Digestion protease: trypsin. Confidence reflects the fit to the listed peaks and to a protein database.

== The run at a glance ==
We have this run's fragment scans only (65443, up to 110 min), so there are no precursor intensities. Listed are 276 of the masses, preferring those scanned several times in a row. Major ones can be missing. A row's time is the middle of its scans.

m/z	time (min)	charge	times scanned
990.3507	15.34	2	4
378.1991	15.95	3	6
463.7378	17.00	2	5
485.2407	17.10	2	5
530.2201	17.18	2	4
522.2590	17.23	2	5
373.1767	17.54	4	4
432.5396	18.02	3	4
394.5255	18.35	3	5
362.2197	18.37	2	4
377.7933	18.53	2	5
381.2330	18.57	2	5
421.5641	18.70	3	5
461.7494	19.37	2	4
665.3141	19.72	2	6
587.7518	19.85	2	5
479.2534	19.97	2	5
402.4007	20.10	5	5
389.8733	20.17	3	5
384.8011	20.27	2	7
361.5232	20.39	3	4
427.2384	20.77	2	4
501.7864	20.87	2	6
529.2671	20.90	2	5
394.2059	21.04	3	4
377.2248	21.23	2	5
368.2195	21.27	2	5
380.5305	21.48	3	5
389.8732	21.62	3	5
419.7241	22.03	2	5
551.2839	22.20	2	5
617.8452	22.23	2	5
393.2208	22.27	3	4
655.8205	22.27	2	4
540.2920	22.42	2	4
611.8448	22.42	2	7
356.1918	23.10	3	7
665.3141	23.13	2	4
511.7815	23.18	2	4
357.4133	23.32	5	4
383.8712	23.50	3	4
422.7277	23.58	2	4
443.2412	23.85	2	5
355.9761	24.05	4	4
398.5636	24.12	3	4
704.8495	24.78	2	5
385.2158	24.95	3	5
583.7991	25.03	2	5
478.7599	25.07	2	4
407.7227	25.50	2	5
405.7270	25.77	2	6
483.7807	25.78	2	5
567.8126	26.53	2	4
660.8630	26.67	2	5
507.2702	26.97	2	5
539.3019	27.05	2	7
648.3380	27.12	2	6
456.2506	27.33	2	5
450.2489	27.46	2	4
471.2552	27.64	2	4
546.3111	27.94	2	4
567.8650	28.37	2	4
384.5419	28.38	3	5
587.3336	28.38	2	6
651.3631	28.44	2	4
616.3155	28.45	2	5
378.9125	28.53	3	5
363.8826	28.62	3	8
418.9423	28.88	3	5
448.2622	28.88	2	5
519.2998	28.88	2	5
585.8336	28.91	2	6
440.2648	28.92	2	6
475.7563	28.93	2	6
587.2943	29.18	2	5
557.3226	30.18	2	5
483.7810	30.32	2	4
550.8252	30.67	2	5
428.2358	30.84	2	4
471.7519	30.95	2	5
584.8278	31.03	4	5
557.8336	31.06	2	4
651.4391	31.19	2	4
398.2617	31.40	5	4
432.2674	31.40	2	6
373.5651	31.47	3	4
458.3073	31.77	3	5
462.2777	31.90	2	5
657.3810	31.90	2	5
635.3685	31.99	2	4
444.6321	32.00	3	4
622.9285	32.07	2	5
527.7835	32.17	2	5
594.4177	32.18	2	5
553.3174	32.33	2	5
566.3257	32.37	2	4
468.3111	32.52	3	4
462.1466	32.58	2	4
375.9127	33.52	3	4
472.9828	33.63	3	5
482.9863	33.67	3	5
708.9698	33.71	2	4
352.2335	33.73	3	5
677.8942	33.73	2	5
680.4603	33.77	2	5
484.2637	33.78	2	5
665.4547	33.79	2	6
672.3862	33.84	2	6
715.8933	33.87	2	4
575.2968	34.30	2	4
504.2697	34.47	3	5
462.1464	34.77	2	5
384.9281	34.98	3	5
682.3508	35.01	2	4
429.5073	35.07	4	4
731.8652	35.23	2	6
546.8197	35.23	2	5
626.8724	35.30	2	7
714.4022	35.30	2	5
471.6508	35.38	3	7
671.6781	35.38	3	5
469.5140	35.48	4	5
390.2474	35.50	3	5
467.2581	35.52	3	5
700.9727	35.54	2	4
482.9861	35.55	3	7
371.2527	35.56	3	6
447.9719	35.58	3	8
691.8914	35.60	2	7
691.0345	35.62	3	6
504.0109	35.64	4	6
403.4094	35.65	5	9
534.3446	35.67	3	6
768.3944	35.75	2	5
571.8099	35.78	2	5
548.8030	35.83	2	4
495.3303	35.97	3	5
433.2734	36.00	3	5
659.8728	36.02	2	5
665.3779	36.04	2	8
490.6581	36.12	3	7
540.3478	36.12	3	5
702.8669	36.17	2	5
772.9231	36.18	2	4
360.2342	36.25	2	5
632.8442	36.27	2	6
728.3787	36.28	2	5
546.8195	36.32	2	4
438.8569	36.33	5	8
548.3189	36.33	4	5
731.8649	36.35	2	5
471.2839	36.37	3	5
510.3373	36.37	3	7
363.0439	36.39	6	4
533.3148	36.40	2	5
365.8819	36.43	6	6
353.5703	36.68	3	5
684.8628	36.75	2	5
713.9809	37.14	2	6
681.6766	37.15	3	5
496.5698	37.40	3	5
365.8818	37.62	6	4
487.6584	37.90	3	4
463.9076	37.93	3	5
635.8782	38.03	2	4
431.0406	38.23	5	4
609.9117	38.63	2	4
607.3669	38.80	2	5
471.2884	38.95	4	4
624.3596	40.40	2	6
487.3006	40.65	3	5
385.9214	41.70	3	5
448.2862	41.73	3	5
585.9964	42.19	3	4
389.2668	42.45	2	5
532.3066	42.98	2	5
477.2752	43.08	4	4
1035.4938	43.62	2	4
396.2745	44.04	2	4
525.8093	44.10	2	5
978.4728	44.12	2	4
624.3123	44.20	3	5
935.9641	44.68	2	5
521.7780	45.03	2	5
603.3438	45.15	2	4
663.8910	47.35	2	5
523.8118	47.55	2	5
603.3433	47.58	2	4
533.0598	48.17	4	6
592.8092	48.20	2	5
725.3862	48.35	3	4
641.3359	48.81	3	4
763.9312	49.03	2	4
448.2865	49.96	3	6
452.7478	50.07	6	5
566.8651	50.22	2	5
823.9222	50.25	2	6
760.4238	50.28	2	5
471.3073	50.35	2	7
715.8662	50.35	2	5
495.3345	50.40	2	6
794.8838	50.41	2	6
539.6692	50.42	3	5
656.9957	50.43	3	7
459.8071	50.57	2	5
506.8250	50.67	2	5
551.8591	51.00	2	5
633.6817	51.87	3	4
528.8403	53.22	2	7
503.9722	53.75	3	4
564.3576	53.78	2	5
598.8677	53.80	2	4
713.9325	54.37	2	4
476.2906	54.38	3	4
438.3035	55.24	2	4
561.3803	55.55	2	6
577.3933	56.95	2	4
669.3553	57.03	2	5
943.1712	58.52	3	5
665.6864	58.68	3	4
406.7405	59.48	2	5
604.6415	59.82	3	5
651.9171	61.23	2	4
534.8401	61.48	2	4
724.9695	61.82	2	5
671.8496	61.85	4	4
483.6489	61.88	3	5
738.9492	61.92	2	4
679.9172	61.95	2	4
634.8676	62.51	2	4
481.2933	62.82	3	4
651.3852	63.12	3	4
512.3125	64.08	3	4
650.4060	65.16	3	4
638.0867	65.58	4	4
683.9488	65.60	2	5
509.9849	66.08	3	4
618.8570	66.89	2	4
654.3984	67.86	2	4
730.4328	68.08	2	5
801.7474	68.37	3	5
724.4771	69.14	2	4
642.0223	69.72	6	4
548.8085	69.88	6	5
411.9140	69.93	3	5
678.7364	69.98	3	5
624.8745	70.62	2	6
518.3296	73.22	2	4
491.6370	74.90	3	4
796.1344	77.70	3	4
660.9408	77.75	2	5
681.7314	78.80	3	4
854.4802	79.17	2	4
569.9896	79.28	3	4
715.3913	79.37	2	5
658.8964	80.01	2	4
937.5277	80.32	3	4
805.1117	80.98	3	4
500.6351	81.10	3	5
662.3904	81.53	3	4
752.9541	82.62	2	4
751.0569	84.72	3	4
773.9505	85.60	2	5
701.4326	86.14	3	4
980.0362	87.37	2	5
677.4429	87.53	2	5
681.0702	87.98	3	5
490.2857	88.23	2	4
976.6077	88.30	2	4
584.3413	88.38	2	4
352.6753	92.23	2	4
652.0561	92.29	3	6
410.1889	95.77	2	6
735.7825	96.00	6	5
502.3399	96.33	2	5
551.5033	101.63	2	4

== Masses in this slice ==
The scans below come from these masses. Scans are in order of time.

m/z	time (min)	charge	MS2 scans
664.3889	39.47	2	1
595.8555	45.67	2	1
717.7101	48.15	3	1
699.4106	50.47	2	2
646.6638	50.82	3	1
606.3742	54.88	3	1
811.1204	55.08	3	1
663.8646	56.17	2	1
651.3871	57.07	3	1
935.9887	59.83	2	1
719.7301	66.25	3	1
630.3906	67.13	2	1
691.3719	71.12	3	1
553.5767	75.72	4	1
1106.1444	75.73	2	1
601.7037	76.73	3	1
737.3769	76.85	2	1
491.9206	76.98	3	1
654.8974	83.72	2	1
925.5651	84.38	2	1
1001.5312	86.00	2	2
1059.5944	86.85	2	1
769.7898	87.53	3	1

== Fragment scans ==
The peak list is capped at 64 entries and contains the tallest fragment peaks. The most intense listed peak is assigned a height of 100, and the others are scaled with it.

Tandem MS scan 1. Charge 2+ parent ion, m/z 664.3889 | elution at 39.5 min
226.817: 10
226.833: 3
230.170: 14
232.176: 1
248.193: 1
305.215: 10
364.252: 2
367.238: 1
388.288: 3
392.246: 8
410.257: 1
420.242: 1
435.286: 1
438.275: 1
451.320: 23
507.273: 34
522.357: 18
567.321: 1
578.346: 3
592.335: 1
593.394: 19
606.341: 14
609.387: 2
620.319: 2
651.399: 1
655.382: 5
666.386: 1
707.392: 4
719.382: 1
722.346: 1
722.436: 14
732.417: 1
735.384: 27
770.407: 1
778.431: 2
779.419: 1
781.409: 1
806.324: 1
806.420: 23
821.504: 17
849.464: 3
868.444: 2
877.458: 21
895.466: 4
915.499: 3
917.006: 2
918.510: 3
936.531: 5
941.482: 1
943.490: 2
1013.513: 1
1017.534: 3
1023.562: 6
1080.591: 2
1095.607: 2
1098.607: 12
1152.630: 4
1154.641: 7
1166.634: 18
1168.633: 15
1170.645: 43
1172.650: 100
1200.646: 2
Match: [+304.2071]-SDVQ[+0.9840]AAK[+304.2071] [99%]
Fragment assignments: b2 = 507.273; b4 = 735.384; b5 = 806.420; y1 = 451.320; b6 = 877.458; y3 = 593.394; y2 = 522.357; y5 = 821.504; b3 = 606.341; y4 = 722.436; tag ion = 305.215; b1 = 392.246; p-H2O^2+ = 655.382; y6 = 936.531; a4 = 707.392; a6 = 849.464; a3 = 578.346; a5 = 778.431; a1 = 364.252

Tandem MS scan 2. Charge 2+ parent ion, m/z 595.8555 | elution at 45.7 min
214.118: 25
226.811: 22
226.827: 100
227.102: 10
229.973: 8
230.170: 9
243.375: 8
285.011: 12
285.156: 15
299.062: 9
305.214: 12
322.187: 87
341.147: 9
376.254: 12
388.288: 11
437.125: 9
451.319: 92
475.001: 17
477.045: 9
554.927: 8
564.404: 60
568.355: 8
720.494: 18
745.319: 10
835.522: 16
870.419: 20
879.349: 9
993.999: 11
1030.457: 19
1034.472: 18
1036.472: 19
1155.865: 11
Match: unknown

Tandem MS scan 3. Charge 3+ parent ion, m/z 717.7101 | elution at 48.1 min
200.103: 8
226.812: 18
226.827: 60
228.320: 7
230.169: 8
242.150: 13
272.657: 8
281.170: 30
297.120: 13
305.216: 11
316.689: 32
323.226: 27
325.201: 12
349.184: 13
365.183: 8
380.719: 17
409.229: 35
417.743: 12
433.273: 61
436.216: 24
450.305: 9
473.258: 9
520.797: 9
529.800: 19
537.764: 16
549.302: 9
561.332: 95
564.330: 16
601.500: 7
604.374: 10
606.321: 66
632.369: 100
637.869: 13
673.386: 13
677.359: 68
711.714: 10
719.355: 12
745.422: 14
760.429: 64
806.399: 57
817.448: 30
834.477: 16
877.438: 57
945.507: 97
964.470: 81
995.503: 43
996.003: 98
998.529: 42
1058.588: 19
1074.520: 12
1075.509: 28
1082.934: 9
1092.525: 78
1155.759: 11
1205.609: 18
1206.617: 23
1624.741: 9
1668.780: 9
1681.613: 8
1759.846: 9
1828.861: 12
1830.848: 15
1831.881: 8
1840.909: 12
Match: [+304.2071]-QQAQGQIQSAEAGLSSSR picked at isotope +1 [99%]
Fragment assignments: b3 = 632.369; b6 = 945.507; b2 = 561.332; y10 = 964.470; y11 = 1092.525; y7 = 677.359; y6 = 606.321; b4 = 760.429; b1 = 433.273; y8 = 806.399; y9 = 877.438; b5 = 817.448; y11-NH3 = 1075.509; y4 = 436.216; y12 iso1 = 1206.617; b7 = 1058.588; y12 = 1205.609; y11-H2O^2+ = 537.764; QI internal = 242.150; y3 = 349.184; y11-H2O = 1074.520; tag ion = 305.216; a3 = 604.374; y5 = 549.302; QA internal = 200.103

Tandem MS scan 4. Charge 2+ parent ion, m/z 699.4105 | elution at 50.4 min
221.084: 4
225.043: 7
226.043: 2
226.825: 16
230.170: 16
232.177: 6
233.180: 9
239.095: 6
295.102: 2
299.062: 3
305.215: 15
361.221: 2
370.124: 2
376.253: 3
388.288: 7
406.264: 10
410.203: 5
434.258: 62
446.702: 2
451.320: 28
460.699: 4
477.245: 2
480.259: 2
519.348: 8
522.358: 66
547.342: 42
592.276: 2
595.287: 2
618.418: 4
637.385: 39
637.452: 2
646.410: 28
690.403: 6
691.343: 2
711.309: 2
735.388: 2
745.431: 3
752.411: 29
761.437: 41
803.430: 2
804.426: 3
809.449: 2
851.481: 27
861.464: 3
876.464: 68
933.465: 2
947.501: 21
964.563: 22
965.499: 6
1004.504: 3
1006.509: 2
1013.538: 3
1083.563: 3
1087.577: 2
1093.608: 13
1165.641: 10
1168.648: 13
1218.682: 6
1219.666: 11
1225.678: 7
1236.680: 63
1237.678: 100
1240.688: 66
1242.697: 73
Match: [+304.2071]-EIVDDAK[+304.2071] [99%]
Fragment assignments: b5 = 876.464; y2 = 522.358; b1 = 434.258; b2 = 547.342; b4 = 761.437; y3 = 637.385; y4 = 752.411; b3 = 646.410; y1 = 451.320; y5 = 851.481; y6 = 964.563; b6 = 947.501; tag ion = 305.215; a1 = 406.264; a2 = 519.348; p-H2O^2+ = 690.403; a3 = 618.418; y4-NH3 = 735.388

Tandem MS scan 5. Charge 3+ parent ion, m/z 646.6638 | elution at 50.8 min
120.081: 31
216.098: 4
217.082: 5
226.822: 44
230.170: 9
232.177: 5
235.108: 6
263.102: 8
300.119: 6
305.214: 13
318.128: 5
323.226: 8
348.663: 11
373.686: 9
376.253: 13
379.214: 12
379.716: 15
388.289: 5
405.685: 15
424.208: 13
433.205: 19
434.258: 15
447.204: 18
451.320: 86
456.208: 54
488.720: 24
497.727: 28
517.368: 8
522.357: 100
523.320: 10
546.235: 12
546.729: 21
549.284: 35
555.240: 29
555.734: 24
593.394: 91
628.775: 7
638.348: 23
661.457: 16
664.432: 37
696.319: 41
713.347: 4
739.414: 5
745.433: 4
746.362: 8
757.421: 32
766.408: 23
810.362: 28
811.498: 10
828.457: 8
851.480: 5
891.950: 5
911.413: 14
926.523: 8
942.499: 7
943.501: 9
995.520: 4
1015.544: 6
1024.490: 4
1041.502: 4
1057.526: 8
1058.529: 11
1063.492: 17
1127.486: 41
Match: [+304.2071]-EDM[+15.9949]NTTDFAAAK[+304.2071] [99%]
Fragment assignments: y2 = 522.357; y3 = 593.394; y1 = 451.320; b7 = 1127.486; b3 = 696.319; y4 = 664.432; b2 = 549.284; F immonium = 120.081; b4 = 810.362; b7-CH4SO = 1063.492; b1 = 434.258; b5 = 911.413; tag ion = 305.214; y5 = 811.498; DF internal = 263.102; y6 = 926.523; b4-CH4SO = 746.362; DF-CO internal = 235.108; TTD-H2O internal = 300.119; TD internal = 217.082; TTD internal = 318.128; NT internal = 216.098

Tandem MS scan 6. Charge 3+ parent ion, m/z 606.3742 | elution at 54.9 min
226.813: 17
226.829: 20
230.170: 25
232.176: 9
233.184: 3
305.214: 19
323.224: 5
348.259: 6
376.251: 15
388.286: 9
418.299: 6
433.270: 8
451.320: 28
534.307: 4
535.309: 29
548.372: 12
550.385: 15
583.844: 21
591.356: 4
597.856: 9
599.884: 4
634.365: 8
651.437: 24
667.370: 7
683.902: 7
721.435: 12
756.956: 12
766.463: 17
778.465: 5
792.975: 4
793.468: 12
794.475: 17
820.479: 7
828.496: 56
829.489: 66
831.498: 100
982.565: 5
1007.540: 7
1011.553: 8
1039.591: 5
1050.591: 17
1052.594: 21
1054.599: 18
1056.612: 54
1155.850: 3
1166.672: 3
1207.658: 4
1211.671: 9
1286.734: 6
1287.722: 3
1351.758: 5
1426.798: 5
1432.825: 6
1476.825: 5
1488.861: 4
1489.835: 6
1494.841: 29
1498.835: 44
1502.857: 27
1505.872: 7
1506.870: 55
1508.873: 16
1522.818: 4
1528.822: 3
Match: [+304.2071]-AGWK[+304.2071]DTVK[+304.2071] [99%]
Fragment assignments: y1 = 451.320; y3 = 651.437; b5^2+ = 583.844; tag ion = 305.214; y4 = 766.463; b1 = 376.251; y2 = 550.385; y7^2+ = 721.435; b6^2+ = 634.365; b2 = 433.270; b7^2+ = 683.902; a1 = 348.259; a3 = 591.356; y5^2+ = 599.884; b5 = 1166.672

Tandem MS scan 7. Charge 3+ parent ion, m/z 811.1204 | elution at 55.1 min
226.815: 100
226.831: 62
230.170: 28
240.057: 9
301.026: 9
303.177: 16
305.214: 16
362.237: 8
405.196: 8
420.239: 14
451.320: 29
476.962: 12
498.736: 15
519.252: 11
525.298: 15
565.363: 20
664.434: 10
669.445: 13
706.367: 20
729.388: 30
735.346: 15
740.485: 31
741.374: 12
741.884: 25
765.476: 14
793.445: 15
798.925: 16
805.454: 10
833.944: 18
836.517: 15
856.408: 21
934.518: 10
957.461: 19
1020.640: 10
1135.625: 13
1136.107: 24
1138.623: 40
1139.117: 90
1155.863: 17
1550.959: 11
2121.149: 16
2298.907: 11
Match: [+304.2071]-DEADEK[+304.2071]DAIATVNK[+304.2071] [99%]
Fragment assignments: y1 = 451.320; b8^2+ = 741.884; y2 = 565.363; b7^2+ = 706.367; b10^2+ = 833.944; tag ion = 305.214; y5 = 836.517; b4 = 735.346; y4 = 765.476; b1 = 420.239; y9-NH3 = 1550.959; p-NH3^3+ = 805.454; y7 = 1020.640; y3 = 664.434

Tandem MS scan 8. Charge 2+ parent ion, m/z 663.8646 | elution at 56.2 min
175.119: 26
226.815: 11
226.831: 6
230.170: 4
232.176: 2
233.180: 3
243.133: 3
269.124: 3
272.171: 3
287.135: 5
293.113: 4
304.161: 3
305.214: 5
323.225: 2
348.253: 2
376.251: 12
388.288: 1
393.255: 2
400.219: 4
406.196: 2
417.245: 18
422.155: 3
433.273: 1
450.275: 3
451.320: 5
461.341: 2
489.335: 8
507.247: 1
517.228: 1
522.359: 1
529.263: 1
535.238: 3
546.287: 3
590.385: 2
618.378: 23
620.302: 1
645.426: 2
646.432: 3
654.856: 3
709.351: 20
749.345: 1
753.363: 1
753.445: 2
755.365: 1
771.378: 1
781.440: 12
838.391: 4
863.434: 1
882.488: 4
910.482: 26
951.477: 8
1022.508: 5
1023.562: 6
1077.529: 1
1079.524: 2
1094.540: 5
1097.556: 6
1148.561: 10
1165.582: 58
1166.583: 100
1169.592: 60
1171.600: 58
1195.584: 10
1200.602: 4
Match: [+304.2071]-AIEYEIER [99%]
Fragment assignments: b5 = 910.482; y1 = 175.119; b3 = 618.378; y5 = 709.351; y3 = 417.245; b1 = 376.251; b4 = 781.440; y7 = 951.477; b2 = 489.335; b6 = 1023.562; tag ion = 305.214; y2-NH3 = 287.135; y3-NH3 = 400.219; y6 = 838.391; a5 = 882.488; y4 = 546.287; p-H2O^2+ = 654.856; IEYE internal = 535.238; y2 = 304.161; EYE internal = 422.155; a4 = 753.445; IEY internal = 406.196; a3 = 590.385; a2 = 461.341; a1 = 348.253; y4-NH3 = 529.263

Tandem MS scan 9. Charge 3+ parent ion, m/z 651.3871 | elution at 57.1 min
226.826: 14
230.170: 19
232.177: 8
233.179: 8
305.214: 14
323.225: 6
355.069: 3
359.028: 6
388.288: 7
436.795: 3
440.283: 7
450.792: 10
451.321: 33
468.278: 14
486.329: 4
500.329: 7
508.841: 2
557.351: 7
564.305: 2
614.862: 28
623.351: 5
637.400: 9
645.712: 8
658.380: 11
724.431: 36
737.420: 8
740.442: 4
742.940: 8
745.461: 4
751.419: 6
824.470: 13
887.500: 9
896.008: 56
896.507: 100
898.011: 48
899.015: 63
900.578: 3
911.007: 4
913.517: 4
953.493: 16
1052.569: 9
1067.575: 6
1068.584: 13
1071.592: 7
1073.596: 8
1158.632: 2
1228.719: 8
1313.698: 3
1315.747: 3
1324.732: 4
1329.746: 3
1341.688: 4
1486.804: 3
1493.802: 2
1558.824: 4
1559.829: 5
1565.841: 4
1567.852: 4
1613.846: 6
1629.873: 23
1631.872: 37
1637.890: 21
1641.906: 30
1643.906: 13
Match: [+304.2071]-YK[+304.2071]VNDSWK[+304.2071] [99%]
Fragment assignments: y3 = 724.431; y1 = 451.321; b5^2+ = 614.862; y5 = 953.493; tag ion = 305.214; b1 = 468.278; b6^2+ = 658.380; b2^2+ = 450.792; y2 = 637.400; y6 = 1052.569; p-NH3^3+ = 645.712; y7^2+ = 742.940; b5 = 1228.719; b3^2+ = 500.329; a1 = 440.283; b4^2+ = 557.351; b7^2+ = 751.419; b2 = 900.578; b6 = 1315.747

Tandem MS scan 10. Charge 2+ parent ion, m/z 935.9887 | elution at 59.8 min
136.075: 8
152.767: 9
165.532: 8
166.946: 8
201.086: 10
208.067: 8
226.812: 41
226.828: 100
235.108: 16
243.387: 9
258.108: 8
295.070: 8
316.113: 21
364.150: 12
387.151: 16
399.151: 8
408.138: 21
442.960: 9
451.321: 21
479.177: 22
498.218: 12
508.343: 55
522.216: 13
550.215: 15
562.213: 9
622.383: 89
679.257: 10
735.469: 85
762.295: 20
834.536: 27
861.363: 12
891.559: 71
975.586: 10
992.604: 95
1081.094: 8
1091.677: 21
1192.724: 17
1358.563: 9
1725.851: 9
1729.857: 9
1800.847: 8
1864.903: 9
Match: AYEDAETVTGVINGK[+304.2071] [99%]
Fragment assignments: y7 = 992.604; y3 = 622.383; y4 = 735.469; y6 = 891.559; y2 = 508.343; y5 = 834.536; b4 = 479.177; y1 = 451.321; y8 = 1091.677; YED internal = 408.138; EDA internal = 316.113; b7-H2O = 762.295; y9 = 1192.724; b2 = 235.108; b5 = 550.215; a5 = 522.216; b3 = 364.150; b8-H2O = 861.363; y7-NH3 = 975.586; AE internal = 201.086; b6 = 679.257; Y immonium = 136.075

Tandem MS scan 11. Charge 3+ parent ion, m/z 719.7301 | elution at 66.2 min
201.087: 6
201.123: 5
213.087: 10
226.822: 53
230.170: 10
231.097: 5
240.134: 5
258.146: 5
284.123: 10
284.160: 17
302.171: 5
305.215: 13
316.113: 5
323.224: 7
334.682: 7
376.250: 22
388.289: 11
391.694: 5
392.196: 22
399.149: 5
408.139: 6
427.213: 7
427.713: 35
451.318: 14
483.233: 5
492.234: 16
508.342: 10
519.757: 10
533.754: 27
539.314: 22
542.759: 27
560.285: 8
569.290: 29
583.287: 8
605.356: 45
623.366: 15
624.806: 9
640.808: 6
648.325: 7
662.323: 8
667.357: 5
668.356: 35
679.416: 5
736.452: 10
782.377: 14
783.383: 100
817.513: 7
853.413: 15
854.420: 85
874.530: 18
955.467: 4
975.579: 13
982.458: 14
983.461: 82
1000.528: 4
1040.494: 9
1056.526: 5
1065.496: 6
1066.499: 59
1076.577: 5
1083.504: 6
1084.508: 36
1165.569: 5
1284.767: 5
Match: [+304.2071]-AYEDAETVT[-18.0106]GVINGK[+304.2071] [40%]; alternatively [+304.2071]-AYEDAET[-18.0106]VTGVINGK[+304.2071] [35%]
Fragment assignments under the best match: b4 = 783.383; b5 = 854.420; b6 = 983.461; b7-H2O = 1066.499; y3-NH3 = 605.356; b7 = 1084.508; b3 = 668.356; b2 = 539.314; b1 = 376.250; y6-NH3 = 874.530; TVT[-18.0106] internal = 284.160; y1 = 451.318; tag ion = 305.215; ET-H2O internal = 213.087; y2 = 508.342; y5-NH3 = 817.513; YED internal = 408.139; AE internal = 201.087; VT[-18.0106]G internal = 240.134; EDA internal = 316.113; ET internal = 231.097; b8-H2O = 1165.569; TV internal = 201.123; a6 = 955.467

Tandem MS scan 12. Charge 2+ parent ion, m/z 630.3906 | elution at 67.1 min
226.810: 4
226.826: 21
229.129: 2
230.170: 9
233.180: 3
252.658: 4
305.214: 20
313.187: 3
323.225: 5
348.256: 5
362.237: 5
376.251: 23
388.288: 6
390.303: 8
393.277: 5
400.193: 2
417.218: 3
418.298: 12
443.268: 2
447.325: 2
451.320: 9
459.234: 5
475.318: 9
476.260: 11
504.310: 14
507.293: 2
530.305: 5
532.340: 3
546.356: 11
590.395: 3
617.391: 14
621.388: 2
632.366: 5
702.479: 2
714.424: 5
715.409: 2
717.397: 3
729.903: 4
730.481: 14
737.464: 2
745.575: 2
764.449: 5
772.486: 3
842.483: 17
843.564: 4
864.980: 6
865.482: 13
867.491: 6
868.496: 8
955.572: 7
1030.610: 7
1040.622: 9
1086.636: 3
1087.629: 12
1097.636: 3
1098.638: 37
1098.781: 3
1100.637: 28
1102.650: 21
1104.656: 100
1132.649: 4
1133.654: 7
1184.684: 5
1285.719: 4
Match: [+304.2071]-IQAIIGNAR [99%]
Fragment assignments: tag ion = 305.214; y8 = 842.483; b3 = 617.391; b4 = 730.481; b1 = 418.298; b2 = 546.356; a1 = 390.303; y5 = 530.305; y7 = 714.424; b5 = 843.564; y4 = 417.218; p-H2O^2+ = 621.388; y4-NH3 = 400.193; y2-NH3 = 229.129; a4 = 702.479

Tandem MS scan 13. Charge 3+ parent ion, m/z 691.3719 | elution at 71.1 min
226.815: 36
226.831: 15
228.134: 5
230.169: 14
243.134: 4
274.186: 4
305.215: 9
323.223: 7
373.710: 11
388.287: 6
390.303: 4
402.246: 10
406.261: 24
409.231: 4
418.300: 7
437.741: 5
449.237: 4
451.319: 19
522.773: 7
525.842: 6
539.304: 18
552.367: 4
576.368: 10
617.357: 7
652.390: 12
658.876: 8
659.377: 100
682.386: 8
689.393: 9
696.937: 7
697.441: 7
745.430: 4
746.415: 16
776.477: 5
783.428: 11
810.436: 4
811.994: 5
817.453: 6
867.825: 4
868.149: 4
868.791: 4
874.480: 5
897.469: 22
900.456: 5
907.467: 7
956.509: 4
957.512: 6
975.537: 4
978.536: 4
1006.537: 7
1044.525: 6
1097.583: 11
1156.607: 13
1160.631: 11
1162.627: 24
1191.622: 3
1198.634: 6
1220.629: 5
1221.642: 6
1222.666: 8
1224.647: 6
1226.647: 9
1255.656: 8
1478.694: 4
Match: [+304.2071]-TPWGAGTSLNMLHQVR [99%]
Fragment assignments: b1 = 406.261; y7 = 897.469; y4 = 539.304; b4 = 746.415; y5 = 652.390; y6 = 783.428; y9 = 1097.583; y3 = 402.246; tag ion = 305.215; b3 = 689.393; y11 = 1255.656; b7-H2O = 957.512; b5 = 817.453; y10 = 1198.634; b6 = 874.480; y7^2+ = 449.237; y2 = 274.186

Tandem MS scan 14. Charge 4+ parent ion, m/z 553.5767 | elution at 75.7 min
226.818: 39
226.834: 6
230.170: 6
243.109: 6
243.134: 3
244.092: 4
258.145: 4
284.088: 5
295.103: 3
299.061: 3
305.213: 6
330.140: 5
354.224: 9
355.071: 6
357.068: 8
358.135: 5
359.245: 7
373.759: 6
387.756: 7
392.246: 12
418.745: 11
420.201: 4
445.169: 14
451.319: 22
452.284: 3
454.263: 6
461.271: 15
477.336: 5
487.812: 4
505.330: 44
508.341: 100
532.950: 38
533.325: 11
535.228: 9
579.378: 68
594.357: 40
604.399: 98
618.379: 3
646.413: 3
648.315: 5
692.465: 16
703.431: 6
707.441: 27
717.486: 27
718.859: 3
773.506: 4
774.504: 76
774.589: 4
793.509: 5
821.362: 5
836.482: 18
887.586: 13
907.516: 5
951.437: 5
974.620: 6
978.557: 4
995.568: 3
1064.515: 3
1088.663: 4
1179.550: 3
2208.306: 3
Match: [+304.2071]-SLVLGISGGQDSTLAGK[+304.2071] [99%]
Fragment assignments: y2 = 508.341; b3 = 604.399; b5 = 774.504; y3 = 579.378; b2 = 505.330; b4 = 717.486; y1 = 451.319; y4 = 692.465; b6 = 887.586; b1 = 392.246; b7 = 974.620; tag ion = 305.213; GGQ internal = 243.109; GGQD internal = 358.135; a2 = 477.336; y5 = 793.509; SGGQ internal = 330.140; b9 = 1088.663; GIS internal = 258.145; QD internal = 244.092; y7 = 995.568

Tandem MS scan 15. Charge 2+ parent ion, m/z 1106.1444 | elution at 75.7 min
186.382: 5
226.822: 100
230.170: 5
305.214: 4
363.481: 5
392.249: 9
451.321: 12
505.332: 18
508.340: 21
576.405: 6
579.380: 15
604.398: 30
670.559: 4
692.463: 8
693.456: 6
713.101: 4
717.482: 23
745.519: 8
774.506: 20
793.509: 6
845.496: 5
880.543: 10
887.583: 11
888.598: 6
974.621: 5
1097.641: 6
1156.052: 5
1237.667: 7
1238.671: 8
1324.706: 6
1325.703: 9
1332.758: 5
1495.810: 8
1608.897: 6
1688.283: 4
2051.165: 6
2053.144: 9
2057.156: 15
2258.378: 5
The same neutral mass as scan 14, at another charge and at about the same time. Shared peaks include scan 14's b5, b6, b7, y1, y2, y3, y4 and y5.
Match: [+304.2071]-SLVLGISGGQDSTLAGK[+304.2071] [99%]
Fragment assignments: b3 = 604.398; b4 = 717.482; y2 = 508.340; b5 = 774.506; b2 = 505.332; y3 = 579.380; y1 = 451.321; b6 = 887.583; y6 = 880.543; y11 iso1 = 1325.703; b1 = 392.249; y4 = 692.463; y10 iso1 = 1238.671; y10 = 1237.667; y11 = 1324.706; y5 = 793.509; a3 = 576.405; p-NH3^2+ = 1097.641; b7 = 974.621; tag ion = 305.214

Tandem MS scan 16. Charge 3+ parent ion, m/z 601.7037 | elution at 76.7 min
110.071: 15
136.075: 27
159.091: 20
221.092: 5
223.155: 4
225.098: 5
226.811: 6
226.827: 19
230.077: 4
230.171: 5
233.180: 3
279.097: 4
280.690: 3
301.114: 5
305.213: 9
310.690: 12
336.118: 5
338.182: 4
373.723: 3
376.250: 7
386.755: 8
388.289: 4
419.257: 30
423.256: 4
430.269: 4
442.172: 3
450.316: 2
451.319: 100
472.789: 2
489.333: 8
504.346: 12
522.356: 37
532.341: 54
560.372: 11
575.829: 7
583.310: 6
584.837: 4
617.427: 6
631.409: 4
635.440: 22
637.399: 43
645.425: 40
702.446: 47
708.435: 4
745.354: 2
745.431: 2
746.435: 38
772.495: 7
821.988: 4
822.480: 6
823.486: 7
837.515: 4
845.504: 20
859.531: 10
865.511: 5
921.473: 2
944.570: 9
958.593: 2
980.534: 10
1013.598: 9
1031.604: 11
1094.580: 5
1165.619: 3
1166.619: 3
Match: [+304.2071]-ALAAN[+0.9840]VVSHLAK[+304.2071] [99%]
Fragment assignments: y1 = 451.319; b5 = 746.435; y2 = 522.356; y3 = 635.440; b6 = 845.504; H immonium = 110.071; y2-H2O = 504.346; b8 = 1031.604; b3 = 560.372; y5 = 859.531; b8-H2O = 1013.598; b7 = 944.570; tag ion = 305.213; b2 = 489.333; y4^2+ = 386.755; b9-H2O^2+ = 575.829; b1 = 376.250; y4 = 772.495; y3-H2O = 617.427; SH internal = 225.098; b4 = 631.409; y5^2+ = 430.269; SHL internal = 338.182; b9^2+ = 584.837; y6 = 958.593

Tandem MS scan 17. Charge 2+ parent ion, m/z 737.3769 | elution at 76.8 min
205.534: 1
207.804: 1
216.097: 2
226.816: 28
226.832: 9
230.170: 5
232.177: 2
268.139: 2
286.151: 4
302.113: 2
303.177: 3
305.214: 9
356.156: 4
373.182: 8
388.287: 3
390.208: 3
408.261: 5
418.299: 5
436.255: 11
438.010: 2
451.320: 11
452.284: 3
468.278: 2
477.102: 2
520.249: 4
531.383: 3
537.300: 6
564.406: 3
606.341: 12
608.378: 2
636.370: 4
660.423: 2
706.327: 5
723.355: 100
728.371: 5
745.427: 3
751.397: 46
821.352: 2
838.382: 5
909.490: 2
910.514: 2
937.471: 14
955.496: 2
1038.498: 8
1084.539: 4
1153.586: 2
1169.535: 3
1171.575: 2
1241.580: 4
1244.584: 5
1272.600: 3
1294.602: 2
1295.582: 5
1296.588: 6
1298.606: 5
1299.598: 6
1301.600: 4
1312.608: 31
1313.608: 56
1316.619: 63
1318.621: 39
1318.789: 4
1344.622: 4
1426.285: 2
Match: [+304.2071]-MTVDWFSQR [99%]
Fragment assignments: y5 = 723.355; b4 = 751.397; b5 = 937.471; b1 = 436.255; tag ion = 305.214; y3-NH3 = 373.182; y8 = 1038.498; b2 = 537.300; y5-NH3 = 706.327; a1 = 408.261; p-H2O^2+ = 728.371; y6 = 838.382; b3 = 636.370; y4-NH3 = 520.249; b6 = 1084.539; y2-NH3 = 286.151; y2 = 303.177; y3 = 390.208; b7 = 1171.575; a3 = 608.378; y6-NH3 = 821.352

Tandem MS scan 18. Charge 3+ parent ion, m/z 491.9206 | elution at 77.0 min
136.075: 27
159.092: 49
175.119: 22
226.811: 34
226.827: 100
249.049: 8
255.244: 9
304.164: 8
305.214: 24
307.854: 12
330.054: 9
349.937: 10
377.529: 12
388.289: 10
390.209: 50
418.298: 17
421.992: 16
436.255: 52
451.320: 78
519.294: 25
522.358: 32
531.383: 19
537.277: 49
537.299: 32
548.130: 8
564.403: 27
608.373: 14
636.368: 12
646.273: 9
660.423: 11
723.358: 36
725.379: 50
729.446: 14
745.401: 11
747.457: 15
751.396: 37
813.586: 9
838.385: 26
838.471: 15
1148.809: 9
Same neutral mass as scan 17, in a different charge state and at about the same time. Recurring here: that scan's b1, b2, b3, b4, y3, y5 and y6.
Match: [+304.2071]-MTVDWFSQR [99%]
Fragment assignments: b1 = 436.255; y3 = 390.209; W immonium = 159.092; y4 = 537.277; b4 = 751.396; y5 = 723.358; b2 = 537.299; y6 = 838.385; b2-H2O = 519.294; tag ion = 305.214; y1 = 175.119; a3 = 608.373; b3 = 636.368

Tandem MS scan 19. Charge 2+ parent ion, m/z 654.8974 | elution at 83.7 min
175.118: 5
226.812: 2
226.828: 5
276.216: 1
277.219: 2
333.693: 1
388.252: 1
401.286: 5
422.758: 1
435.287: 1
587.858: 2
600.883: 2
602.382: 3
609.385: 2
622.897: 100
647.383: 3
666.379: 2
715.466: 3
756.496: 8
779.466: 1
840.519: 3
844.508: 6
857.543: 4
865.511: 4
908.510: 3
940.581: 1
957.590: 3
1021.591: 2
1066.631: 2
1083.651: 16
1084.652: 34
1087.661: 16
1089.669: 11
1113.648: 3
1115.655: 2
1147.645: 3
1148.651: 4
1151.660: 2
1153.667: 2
Match: [+304.2071]-M[+15.9949]TLLELIR [90%]
Fragment assignments: p-CH4SO^2+ = 622.897; y6 = 756.496; b5-CH4SO = 844.508; y3 = 401.286; y1 = 175.118; y7 = 857.543; b6-CH4SO = 957.590; b5 = 908.510; b4-CH4SO = 715.466; b3-CH4SO = 602.382; y7-NH3 = 840.519; b3 = 666.379; b6 = 1021.591; b4 = 779.466

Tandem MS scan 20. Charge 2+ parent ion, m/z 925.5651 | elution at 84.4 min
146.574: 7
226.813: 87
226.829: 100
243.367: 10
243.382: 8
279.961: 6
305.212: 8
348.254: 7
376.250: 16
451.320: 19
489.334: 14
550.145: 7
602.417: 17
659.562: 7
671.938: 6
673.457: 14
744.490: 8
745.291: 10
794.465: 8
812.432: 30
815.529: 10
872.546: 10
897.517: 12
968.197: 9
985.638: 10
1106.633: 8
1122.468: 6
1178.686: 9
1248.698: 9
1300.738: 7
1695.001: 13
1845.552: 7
Match: [+304.2071]-AILAAAGIAEDVK[+304.2071] [99%]
Fragment assignments: y1 = 451.320; b3 = 602.417; b1 = 376.250; b2 = 489.334; b4 = 673.457; b8 = 985.638; b7 = 872.546; b6 = 815.529; y10 = 1248.698; tag ion = 305.212; y8 = 1106.633; b5 = 744.490; b11 = 1300.738; a1 = 348.254

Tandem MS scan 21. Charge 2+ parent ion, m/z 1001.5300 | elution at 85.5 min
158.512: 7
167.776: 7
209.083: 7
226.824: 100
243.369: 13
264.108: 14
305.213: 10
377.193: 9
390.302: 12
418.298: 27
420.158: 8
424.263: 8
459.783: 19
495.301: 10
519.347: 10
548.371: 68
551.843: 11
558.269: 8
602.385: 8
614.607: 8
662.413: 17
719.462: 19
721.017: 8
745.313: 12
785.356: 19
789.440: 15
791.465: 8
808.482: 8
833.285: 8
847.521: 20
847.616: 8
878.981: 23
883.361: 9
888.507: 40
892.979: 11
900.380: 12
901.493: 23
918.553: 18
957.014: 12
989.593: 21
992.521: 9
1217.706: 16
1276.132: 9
Match: [+304.2071]-ITTVQAAIDYIN[-17.0265]GHQA [40%]; alternatively [+304.2071]-ITTVQAAIDYINGHQ[-17.0265]A [30%]
Fragment assignments under the best match: b1 = 418.298; b7 = 989.593; b5 = 847.521; b4 = 719.462; y7 = 785.356; b6 = 918.553; b9 = 1217.706; b15^2+ = 957.014; a1 = 390.302; y8 = 900.380; b14^2+ = 892.979; tag ion = 305.213; b2 = 519.347; y8-NH3 = 883.361; p-H2O^2+ = 992.521; b3-H2O = 602.385

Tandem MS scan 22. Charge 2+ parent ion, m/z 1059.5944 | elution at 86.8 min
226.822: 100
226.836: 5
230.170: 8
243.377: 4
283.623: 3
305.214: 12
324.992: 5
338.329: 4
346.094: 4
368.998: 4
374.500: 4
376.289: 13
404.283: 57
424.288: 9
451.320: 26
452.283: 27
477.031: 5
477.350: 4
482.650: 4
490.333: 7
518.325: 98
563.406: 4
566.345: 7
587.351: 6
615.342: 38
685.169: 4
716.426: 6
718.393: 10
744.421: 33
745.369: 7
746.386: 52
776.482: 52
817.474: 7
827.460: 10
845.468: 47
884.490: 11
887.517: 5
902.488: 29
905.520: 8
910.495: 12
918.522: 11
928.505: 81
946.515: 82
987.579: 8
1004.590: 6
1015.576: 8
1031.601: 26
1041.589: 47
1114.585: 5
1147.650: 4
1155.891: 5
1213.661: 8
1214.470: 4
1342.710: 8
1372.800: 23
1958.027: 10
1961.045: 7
Match: [+304.2071]-FYMPGTLVEPLDK[+304.2071] [99%]
Fragment assignments: y4 = 776.482; b3 = 746.386; b2 = 615.342; b1 = 452.283; y1 = 451.320; y10 = 1372.800; tag ion = 305.214; a3 = 718.393; a1 = 424.288; y5 = 905.520; b8 = 1213.661; y6-NH3 = 987.579; b9 = 1342.710; y2 = 566.345; y6 = 1004.590; a2 = 587.351; b7 = 1114.585; y5-H2O = 887.517

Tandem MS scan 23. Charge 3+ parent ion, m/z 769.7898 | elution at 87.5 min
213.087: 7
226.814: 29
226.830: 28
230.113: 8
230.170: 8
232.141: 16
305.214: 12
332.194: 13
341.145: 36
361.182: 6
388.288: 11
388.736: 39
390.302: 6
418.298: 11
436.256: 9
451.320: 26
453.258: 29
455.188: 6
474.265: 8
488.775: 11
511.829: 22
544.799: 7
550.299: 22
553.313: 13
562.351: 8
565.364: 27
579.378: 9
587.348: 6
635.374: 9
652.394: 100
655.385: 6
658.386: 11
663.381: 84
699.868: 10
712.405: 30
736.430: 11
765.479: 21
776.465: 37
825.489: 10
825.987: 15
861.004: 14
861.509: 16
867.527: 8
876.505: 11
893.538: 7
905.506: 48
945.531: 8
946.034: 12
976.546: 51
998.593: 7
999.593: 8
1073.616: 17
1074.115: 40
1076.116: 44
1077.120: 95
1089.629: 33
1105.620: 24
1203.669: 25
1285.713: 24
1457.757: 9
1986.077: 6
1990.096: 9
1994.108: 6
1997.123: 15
Match: [+304.2071]-LK[+304.2071]GN[+0.9840]TGENLLALLEGR [98%]
Fragment assignments: b8^2+ = 712.405; y12 = 1285.713; b4^2+ = 511.829; b11^2+ iso1 = 861.509; y2 = 232.141; b10^2+ iso1 = 825.987; b11^2+ = 861.004; tag ion = 305.214; y15^2+ iso1 = 946.034; b1 = 418.298; y6 = 658.386; b10^2+ = 825.489; y14 = 1457.757; b5^2+ = 562.351; y8-NH3 = 867.527; y4 = 474.265; y15^2+ = 945.531; y9 iso1 = 999.593; y9 = 998.593; y5 = 587.348; y3 = 361.182; a1 = 390.302; b7^2+ = 655.385

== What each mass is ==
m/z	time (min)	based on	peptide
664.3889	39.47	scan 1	[+304.2071]-SDVQ[+0.9840]AAK[+304.2071]
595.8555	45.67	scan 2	unassigned
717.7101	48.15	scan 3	[+304.2071]-QQAQGQIQSAEAGLSSSR picked at isotope +1
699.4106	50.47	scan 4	[+304.2071]-EIVDDAK[+304.2071]
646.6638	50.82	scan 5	[+304.2071]-EDM[+15.9949]NTTDFAAAK[+304.2071]
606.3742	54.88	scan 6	[+304.2071]-AGWK[+304.2071]DTVK[+304.2071]
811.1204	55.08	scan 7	[+304.2071]-DEADEK[+304.2071]DAIATVNK[+304.2071]
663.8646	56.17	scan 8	[+304.2071]-AIEYEIER
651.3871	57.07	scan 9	[+304.2071]-YK[+304.2071]VNDSWK[+304.2071]
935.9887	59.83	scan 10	AYEDAETVTGVINGK[+304.2071]
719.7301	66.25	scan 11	[+304.2071]-AYEDAETVT[-18.0106]GVINGK[+304.2071] (only a guess)
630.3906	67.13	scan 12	[+304.2071]-IQAIIGNAR
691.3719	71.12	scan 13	[+304.2071]-TPWGAGTSLNMLHQVR
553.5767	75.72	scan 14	[+304.2071]-SLVLGISGGQDSTLAGK[+304.2071]
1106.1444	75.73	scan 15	[+304.2071]-SLVLGISGGQDSTLAGK[+304.2071]
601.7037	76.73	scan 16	[+304.2071]-ALAAN[+0.9840]VVSHLAK[+304.2071]
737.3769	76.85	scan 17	[+304.2071]-MTVDWFSQR
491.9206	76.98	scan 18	[+304.2071]-MTVDWFSQR
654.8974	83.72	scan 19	[+304.2071]-M[+15.9949]TLLELIR
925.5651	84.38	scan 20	[+304.2071]-AILAAAGIAEDVK[+304.2071]
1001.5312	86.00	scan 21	[+304.2071]-ITTVQAAIDYIN[-17.0265]GHQA (only a guess)
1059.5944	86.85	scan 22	[+304.2071]-FYMPGTLVEPLDK[+304.2071]
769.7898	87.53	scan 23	[+304.2071]-LK[+304.2071]GN[+0.9840]TGENLLALLEGR